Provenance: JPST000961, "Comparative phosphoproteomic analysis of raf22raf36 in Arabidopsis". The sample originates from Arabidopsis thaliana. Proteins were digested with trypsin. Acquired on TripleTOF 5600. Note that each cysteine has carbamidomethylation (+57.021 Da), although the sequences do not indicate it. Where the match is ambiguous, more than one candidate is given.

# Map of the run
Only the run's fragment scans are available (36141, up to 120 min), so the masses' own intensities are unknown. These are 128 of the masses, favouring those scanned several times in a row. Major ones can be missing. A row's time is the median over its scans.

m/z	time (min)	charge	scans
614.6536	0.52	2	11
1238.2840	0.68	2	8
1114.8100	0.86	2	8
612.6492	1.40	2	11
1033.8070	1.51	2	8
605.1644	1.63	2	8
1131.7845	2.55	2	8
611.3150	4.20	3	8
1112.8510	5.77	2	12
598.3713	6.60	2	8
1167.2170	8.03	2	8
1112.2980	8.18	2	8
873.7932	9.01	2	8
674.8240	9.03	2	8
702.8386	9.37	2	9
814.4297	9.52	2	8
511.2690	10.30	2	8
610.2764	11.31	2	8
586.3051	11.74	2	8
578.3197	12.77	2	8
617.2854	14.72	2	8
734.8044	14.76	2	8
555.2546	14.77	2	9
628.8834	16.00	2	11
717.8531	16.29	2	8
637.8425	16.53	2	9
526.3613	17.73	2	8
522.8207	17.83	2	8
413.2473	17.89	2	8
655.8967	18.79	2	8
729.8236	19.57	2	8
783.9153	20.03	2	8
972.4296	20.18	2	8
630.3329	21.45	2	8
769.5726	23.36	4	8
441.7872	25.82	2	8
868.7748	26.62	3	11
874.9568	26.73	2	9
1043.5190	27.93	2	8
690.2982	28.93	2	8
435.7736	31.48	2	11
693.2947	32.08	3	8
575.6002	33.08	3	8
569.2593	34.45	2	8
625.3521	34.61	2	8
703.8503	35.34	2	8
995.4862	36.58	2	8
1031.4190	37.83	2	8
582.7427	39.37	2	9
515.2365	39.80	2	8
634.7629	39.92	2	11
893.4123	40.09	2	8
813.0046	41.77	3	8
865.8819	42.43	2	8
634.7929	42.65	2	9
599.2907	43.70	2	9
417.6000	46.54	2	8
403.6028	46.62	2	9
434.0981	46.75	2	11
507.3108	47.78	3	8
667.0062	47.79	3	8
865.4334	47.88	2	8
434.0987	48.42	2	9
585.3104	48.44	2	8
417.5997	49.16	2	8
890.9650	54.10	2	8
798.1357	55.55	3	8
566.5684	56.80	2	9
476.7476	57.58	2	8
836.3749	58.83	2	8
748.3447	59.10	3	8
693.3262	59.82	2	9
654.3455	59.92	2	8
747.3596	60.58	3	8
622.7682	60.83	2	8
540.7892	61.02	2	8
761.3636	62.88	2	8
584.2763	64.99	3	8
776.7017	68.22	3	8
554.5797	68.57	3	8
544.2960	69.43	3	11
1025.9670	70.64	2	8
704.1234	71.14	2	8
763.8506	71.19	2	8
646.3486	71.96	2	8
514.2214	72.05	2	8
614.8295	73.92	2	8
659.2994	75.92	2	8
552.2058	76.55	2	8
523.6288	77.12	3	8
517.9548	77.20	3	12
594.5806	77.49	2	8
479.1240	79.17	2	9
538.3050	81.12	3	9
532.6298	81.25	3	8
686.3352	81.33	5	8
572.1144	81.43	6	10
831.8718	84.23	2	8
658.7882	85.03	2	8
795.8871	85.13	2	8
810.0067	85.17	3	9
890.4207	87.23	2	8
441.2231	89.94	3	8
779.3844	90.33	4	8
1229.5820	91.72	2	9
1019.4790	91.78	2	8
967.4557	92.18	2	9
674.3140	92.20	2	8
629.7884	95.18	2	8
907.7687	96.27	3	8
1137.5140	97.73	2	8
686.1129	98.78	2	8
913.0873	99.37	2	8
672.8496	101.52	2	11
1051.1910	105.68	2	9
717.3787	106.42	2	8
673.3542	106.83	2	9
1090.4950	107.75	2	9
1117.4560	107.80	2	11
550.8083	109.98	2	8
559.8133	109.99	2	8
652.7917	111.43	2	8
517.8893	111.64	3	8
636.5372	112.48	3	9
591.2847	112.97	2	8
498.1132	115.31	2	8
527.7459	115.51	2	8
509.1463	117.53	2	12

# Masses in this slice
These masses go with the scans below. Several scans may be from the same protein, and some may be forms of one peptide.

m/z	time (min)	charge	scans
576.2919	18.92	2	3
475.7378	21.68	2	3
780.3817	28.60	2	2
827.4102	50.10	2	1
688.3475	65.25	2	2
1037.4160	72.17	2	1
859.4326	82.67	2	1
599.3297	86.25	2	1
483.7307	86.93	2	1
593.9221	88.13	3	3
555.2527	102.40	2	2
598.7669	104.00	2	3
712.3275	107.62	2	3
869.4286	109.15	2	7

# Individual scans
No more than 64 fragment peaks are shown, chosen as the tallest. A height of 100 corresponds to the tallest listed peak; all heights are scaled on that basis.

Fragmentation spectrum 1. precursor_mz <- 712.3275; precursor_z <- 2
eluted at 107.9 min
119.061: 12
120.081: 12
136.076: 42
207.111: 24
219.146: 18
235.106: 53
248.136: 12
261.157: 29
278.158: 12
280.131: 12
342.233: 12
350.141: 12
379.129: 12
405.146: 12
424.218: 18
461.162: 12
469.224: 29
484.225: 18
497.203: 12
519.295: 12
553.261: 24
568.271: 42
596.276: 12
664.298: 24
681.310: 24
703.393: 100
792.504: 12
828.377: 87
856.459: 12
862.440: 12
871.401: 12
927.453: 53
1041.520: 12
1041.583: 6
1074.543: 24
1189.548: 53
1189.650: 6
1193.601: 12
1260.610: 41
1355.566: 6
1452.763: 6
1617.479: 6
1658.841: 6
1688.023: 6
Peptide: YADFVFQEYGGK, probability 99%
Peak identities: F immonium 120.081 | Y immonium 136.076 | a2 207.111 | b2 235.106 | y3 261.157 | b3 350.141 | y4 424.218 | b4 497.203 | y5 553.261 | b5 596.276 | y6-NH3 664.298 | y6 681.310 | y7 828.377 | b7 871.401 | y8 927.453 | y9 1074.543 | y10 1189.548 | y11 1260.610

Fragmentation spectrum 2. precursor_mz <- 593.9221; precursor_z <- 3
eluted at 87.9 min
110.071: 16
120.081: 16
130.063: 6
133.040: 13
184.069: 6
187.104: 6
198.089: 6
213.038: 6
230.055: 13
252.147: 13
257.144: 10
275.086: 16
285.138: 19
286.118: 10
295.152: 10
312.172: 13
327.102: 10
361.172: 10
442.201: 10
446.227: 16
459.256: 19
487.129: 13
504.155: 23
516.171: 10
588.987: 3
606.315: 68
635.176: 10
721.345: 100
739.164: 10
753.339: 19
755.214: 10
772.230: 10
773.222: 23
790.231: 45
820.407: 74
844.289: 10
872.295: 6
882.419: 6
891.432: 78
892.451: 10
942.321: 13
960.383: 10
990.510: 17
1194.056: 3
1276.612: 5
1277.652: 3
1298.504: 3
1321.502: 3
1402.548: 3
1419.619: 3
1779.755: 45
Peptide: CNNDNGDVAVDFFHR, probability 99%
Peak identities: H immonium 110.071 | F immonium 120.081 | b2 275.086 | y2-NH3 295.152 | y2 312.172 | y5++ 361.172 | y7++ 446.227 | b4-NH3 487.129 | b4 504.155 | y4 606.315 | y5 721.345 | y13++ 753.339 | b7-H2O 772.230 | b7-NH3 773.222 | b7 790.231 | y6 820.407 | b8-NH3 872.295 | y7 891.432 | b9-H2O 942.321 | y8 990.510 | y11 1276.612 | b12 1321.502

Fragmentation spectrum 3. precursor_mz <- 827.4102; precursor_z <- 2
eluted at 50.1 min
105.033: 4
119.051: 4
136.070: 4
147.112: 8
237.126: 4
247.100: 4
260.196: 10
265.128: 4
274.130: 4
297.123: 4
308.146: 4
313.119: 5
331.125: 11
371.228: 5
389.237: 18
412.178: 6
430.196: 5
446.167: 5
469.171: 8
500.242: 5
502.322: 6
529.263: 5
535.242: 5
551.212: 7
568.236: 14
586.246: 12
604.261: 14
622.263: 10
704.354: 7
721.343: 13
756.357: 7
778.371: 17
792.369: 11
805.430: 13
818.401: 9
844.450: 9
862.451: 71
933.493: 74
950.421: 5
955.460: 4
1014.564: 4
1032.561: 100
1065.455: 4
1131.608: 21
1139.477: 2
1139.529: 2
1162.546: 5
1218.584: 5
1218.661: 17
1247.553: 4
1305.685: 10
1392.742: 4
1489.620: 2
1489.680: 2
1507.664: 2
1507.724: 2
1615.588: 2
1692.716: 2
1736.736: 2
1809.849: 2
Peptide: none found

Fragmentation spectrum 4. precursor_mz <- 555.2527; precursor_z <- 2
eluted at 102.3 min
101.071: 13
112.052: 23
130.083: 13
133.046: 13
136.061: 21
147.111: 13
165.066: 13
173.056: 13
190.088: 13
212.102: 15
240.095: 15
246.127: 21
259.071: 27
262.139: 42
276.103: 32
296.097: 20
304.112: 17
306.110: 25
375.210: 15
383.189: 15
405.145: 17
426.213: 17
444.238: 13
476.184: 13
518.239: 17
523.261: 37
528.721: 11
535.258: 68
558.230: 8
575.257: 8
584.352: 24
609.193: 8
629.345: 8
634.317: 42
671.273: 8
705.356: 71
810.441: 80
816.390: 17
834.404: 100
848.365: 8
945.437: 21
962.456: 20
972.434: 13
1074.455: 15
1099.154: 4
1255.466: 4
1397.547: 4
Peptide: M(+15.99)QEAVCIDK, probability 99%
Peak identities: Q immonium 101.071 | y1 147.111 | b2-CH4SO 212.102 | b2-NH3 259.071 | y2 262.139 | b2 276.103 | b3 405.145 | b4 476.184 | y4 535.258 | b5-NH3 558.230 | b5 575.257 | y5 634.317 | y6 705.356 | y7-H2O 816.390 | y7 834.404 | b7 848.365 | y8-NH3 945.437 | y8 962.456

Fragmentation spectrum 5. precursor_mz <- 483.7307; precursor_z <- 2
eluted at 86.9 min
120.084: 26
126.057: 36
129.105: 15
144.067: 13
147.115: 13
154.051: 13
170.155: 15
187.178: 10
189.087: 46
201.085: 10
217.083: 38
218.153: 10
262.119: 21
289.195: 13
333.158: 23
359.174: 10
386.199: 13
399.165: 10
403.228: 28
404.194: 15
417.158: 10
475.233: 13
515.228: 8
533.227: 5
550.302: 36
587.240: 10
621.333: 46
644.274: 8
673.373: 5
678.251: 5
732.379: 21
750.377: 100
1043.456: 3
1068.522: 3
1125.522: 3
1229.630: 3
Peptide: SEEAFNAAK, probability 99%
Peak identities: y1 147.115 | a2 189.087 | EA internal 201.085 | b2 217.083 | y2 218.153 | FN internal 262.119 | AFN internal 333.158 | y4-NH3 386.199 | y4 403.228 | AFNA internal 404.194 | b4 417.158 | y5 550.302 | y6 621.333 | y7-H2O 732.379 | y7 750.377

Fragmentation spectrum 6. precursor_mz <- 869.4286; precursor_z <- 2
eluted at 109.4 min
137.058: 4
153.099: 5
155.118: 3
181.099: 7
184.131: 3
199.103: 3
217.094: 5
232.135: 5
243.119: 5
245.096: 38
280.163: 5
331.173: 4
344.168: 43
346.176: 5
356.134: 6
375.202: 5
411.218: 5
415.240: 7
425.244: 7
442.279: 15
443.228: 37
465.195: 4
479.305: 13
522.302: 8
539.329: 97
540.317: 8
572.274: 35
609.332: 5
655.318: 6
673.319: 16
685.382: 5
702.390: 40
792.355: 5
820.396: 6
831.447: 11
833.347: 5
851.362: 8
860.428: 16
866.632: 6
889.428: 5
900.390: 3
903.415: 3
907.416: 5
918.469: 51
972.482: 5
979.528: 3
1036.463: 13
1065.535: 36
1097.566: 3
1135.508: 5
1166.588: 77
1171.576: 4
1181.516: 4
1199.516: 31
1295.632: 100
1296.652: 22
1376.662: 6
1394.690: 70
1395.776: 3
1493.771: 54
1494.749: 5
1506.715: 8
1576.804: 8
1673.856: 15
Peptide: PM(+15.99)VVETFSEYPPLGR, probability 95%
Peak identities: b2-CH4SO 181.099 | b2 245.096 | b3-CH4SO 280.163 | b3 344.168 | M(+15.99)VV internal 346.176 | a4 415.240 | y4-NH3 425.244 | y4 442.279 | b4 443.228 | ETFS internal 465.195 | y5-NH3 522.302 | y5 539.329 | b5 572.274 | b6-H2O 655.318 | b6 673.319 | y6 702.390 | b7 820.396 | y7 831.447 | parent-H2O++ 860.428 | b8-H2O 889.428 | b8 907.416 | y8 918.469 | b9 1036.463 | y9 1065.535 | y10 1166.588 | b10-H2O 1181.516 | b10 1199.516 | y11 1295.632 | y12-H2O 1376.662 | y12 1394.690 | y13 1493.771 | b13 1506.715 | y14-CH4SO 1576.804

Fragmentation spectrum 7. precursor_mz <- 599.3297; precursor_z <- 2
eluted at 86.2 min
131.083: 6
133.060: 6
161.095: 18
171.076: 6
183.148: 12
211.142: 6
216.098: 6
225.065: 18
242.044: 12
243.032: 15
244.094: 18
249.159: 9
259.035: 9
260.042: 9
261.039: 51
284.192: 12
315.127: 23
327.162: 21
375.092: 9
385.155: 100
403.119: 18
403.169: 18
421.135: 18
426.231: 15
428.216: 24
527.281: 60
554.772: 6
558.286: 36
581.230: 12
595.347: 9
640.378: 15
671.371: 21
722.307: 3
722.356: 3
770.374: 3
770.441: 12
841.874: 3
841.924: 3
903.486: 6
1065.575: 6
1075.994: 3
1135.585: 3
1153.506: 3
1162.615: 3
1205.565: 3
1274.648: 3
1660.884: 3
Peptide: NEAIVIPTQVN, probability 99%
Peak identities: y1 133.060 | a2 216.098 | b2 244.094 | b3 315.127 | PTQV internal 426.231 | b4 428.216 | b5 527.281 | y5 558.286 | b6 640.378 | y6 671.371 | y7 770.441 | b10 1065.575

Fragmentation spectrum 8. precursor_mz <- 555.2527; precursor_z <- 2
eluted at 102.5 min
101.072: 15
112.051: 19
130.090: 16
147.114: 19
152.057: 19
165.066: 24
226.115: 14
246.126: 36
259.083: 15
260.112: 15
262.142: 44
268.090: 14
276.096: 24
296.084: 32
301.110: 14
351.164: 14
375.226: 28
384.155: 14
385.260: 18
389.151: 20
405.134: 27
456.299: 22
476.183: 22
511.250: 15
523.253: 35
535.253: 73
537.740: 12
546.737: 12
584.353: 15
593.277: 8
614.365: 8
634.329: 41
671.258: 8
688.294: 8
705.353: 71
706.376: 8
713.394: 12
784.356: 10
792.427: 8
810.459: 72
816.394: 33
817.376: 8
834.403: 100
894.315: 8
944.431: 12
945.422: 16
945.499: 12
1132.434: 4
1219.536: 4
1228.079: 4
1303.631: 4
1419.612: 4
Same precursor as scan 4 and at about the same time. Recurring here: scan 4's b2, b4, y1, y2, y4, y5, y6 and y7.
Peptide: M(+15.99)QEAVCIDK, probability 99%
Peak identities: Q immonium 101.072 | y1 147.114 | y2 262.142 | b2 276.096 | y3 375.226 | CID internal 389.151 | b4 476.183 | b5-CH4SO 511.250 | parent-CH4SO++ 523.253 | y4 535.253 | parent-NH3++ 546.737 | y5 634.329 | y6 705.353 | y7-H2O 816.394 | y7-NH3 817.376 | y7 834.403 | y8-NH3 945.422

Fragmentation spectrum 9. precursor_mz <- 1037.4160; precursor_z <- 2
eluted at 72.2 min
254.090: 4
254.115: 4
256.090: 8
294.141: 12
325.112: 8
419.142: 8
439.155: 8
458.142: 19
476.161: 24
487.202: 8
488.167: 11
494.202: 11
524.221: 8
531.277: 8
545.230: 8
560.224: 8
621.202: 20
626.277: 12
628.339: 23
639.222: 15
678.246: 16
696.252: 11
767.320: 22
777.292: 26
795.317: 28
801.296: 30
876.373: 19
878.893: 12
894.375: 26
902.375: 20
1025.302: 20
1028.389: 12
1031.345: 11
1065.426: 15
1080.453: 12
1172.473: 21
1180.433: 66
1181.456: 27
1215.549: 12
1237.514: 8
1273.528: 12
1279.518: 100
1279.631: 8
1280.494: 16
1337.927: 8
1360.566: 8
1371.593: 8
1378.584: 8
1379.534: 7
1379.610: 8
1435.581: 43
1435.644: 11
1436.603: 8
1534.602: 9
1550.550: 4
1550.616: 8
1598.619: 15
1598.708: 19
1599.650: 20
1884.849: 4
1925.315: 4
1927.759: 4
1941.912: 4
Peptide: DSDGTYGVVDYTNYDDM(+15.99)K, probability 99%
Peak identities: b5 476.161 | b6 639.222 | b7-H2O 678.246 | b7 696.252 | a8 767.320 | b8-H2O 777.292 | b8 795.317 | y6 801.296 | b9-H2O 876.373 | b9 894.375 | y8 1065.426 | b11 1172.473 | y9 1180.433 | b12 1273.528 | y10 1279.518 | y11-H2O 1360.566 | y11 1378.584 | y12 1435.581 | b14 1550.616

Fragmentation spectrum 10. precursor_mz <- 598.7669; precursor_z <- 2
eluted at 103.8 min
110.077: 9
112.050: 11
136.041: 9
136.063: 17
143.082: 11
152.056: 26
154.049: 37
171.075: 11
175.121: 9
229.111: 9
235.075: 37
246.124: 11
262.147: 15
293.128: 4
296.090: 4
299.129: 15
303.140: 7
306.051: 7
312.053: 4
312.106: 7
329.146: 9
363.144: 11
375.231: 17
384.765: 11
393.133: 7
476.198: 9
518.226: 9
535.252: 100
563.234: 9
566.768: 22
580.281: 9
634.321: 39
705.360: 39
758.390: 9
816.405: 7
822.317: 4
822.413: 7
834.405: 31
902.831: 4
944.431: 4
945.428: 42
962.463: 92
Against scan 4, the neutral mass is about 87.03 Da heavier. The peaks in common include scan 4's y4, y5, y6, y7 and y8.
Peptide: SM(+15.99)QEAVCIDK, probability 99%
Peak identities: b2-CH4SO 171.075 | b2 235.075 | QEA internal 329.146 | y3 375.231 | y4-NH3 518.226 | y4 535.252 | parent-CH4SO++ 566.768 | y5 634.321 | y6 705.360 | y7-H2O 816.405 | b7 822.317 | y7 834.405 | y8-NH3 945.428 | y8 962.463

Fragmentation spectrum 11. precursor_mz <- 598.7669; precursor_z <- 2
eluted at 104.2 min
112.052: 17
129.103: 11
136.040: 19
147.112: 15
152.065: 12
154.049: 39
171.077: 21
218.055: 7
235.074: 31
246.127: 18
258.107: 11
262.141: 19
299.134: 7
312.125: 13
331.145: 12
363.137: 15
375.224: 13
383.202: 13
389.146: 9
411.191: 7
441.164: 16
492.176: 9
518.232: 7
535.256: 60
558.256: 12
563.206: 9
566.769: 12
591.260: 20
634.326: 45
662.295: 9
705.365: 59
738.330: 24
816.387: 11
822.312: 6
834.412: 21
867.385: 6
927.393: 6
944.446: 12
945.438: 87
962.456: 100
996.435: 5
The same precursor as scan 10 and at about the same time. Recurring here: that scan's b2, b7, y3, y4, y5, y6, y7 and y8.
Peptide: SM(+15.99)QEAVCIDK, probability 99%
Peak identities: y1-H2O 129.103 | y1 147.112 | b2-CH4SO 171.077 | b2 235.074 | QE internal 258.107 | y2 262.141 | b3-CH4SO 299.134 | AVC internal 331.145 | b3 363.137 | y3 375.224 | b4 492.176 | y4-NH3 518.232 | y4 535.256 | b5 563.206 | parent-CH4SO++ 566.769 | y5 634.326 | b6 662.295 | y6 705.365 | y7-H2O 816.387 | b7 822.312 | y7 834.412 | y8-H2O 944.446 | y8-NH3 945.438 | y8 962.456

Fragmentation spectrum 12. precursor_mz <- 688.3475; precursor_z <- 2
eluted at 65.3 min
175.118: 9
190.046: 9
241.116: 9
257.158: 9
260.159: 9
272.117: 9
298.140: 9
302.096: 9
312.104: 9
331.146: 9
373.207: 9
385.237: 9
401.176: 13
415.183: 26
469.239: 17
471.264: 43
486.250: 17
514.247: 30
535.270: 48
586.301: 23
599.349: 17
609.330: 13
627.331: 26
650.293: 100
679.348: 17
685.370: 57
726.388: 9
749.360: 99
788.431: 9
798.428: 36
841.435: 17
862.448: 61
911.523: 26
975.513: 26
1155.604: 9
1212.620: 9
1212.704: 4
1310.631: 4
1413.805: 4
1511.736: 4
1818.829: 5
Peptide: VGDELLVDGGM(+15.99)VR, probability 99%
Peak identities: y1 175.118 | y2-NH3 257.158 | GDE internal 302.096 | GDEL internal 415.183 | y5-CH4SO 471.264 | b5 514.247 | y5 535.270 | b6-H2O 609.330 | b6 627.331 | y6 650.293 | parent-H2O++ 679.348 | y7 749.360 | b8 841.435 | y8 862.448 | y9-CH4SO 911.523 | y9 975.513 | y11-CH4SO 1155.604 | y12-CH4SO 1212.620

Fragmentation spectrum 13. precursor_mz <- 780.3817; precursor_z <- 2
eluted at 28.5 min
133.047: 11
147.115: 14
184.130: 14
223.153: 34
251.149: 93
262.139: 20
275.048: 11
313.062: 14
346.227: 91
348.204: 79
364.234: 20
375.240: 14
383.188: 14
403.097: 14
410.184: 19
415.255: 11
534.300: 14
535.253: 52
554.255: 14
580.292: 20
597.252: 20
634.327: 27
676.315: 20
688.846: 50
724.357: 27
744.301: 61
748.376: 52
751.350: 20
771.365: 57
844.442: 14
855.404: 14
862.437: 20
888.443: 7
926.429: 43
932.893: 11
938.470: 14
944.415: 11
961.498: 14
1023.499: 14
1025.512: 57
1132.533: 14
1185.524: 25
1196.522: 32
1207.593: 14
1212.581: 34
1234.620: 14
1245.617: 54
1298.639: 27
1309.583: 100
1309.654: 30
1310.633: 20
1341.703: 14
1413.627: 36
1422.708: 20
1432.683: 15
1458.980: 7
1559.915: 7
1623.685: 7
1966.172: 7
Compared with scan 10, this peptide measures about 363.23 Da heavier. Recurring here: scan 10's y4 and y5. Moved by the same mass: scan 10's b7 to 1185.524 (b10 here).
Peptide: HLLSM(+15.99)QEAVCIDK, probability 99%
Peak identities: y1 147.115 | a2 223.153 | b2 251.149 | y2 262.139 | b3-H2O 346.227 | b3 364.234 | b5-CH4SO 534.300 | y4 535.253 | b5-H2O 580.292 | y5 634.327 | parent-CH4SO++ 748.376 | parent-H2O++ 771.365 | b7 855.404 | b8-CH4SO 862.437 | b8 926.429 | b9 1025.512 | y10-CH4SO 1132.533 | b10 1185.524 | y10 1196.522 | b11-CH4SO 1234.620 | y11-CH4SO 1245.617 | b11 1298.639 | b12 1413.627 | y12 1422.708

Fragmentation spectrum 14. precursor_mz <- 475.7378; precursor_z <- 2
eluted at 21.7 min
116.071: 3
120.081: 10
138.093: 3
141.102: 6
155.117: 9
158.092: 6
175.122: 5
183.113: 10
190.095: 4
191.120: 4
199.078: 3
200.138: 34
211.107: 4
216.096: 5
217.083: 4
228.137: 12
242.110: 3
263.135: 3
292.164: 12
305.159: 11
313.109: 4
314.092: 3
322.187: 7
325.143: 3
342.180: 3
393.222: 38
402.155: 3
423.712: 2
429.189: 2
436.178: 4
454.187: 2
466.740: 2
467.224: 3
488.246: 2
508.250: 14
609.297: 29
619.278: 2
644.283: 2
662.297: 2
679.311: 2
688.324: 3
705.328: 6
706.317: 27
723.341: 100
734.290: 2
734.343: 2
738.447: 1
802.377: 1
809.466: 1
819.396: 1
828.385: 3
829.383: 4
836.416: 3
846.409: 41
Peptide: NLNTDAFR, probability 99%
Peak identities: F immonium 120.081 | y1-NH3 158.092 | y1 175.122 | a2 200.138 | b2-NH3 211.107 | NT internal 216.096 | TD internal 217.083 | b2 228.137 | y5++ 305.159 | y2 322.187 | b3 342.180 | y3 393.222 | parent-H2O++ 466.740 | parent-NH3++ 467.224 | y4 508.250 | y5 609.297 | y6-H2O 705.328 | y6-NH3 706.317 | y6 723.341 | y7-NH3 819.396 | y7 836.416

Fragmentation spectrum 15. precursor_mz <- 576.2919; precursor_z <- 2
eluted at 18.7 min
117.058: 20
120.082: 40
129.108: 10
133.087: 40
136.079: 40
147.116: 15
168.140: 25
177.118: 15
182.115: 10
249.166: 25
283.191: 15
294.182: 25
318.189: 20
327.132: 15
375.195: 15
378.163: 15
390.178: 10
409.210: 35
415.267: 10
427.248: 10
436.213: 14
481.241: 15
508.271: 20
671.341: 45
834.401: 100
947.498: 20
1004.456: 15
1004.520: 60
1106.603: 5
Peptide: FGLYYVDFK, probability 99%
Peak identities: F immonium 120.082 | Y immonium 136.079 | y1 147.116 | y2 294.182 | YY internal 327.132 | y3 409.210 | b4 481.241 | y4 508.271 | y5 671.341 | y6 834.401 | y7 947.498 | y8 1004.520

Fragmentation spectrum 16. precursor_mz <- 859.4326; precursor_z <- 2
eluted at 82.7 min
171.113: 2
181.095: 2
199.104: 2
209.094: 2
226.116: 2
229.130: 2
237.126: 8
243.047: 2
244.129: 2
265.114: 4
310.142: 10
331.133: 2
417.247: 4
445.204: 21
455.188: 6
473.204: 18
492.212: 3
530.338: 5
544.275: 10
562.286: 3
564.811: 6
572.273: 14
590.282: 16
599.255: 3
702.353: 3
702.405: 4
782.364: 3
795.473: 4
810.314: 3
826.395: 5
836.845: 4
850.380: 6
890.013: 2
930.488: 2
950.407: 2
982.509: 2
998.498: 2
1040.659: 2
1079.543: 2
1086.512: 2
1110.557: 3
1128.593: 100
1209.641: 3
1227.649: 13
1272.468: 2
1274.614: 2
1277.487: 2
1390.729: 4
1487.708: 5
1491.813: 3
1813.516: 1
Peptide: EPTYVPTEVGDINGVK, probability 90%
Peak identities: a2 199.104 | b2-H2O 209.094 | b3-H2O 310.142 | y4 417.247 | b4-H2O 473.204 | y5 530.338 | a5 562.286 | b5-H2O 572.273 | b5 590.282 | y9 930.488 | b9-H2O 998.498 | y11 1128.593 | y12-H2O 1209.641 | y12 1227.649 | y13 1390.729

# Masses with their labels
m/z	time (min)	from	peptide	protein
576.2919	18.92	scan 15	FGLYYVDFK	BGLU23 (or a close relative)
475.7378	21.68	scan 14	NLNTDAFR	BGLU23 (or a close relative)
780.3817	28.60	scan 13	HLLSM(+15.99)QEAVCIDK	BGLU23
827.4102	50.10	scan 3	no label	-
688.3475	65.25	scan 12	VGDELLVDGGM(+15.99)VR	PKP1
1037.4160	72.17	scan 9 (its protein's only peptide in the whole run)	DSDGTYGVVDYTNYDDM(+15.99)K	SR34A (rests on one peptide)
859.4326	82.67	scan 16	EPTYVPTEVGDINGVK	PREP1
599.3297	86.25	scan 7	NEAIVIPTQVN	PREP1 (or a close relative)
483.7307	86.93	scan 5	SEEAFNAAK	GSA1 (or a close relative)
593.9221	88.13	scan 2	CNNDNGDVAVDFFHR	BGLU23
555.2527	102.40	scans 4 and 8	M(+15.99)QEAVCIDK	BGLU23
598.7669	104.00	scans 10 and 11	SM(+15.99)QEAVCIDK	BGLU23
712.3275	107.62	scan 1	YADFVFQEYGGK	BGLU23
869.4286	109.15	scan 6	PM(+15.99)VVETFSEYPPLGR	A1

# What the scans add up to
- Scans 1, 2, 4, 8, 10, 11, 13, 14 and 15: 7 peptides of Beta-glucosidase 23 (BGLU23, Q9SR37). These scans cover residues 80-94, 104-111, 183-194, 447-459 and 484-492 of its 524 residues. 2 of the peptides could also come from a close relative.
- Scans 7 and 16: 2 peptides of Presequence protease 1, chloroplastic/mitochondrial (PREP1, Q9LJL3). These scans cover residues 633-648 and 887-897 of its 1080 residues. 1 of the peptides could also come from a close relative.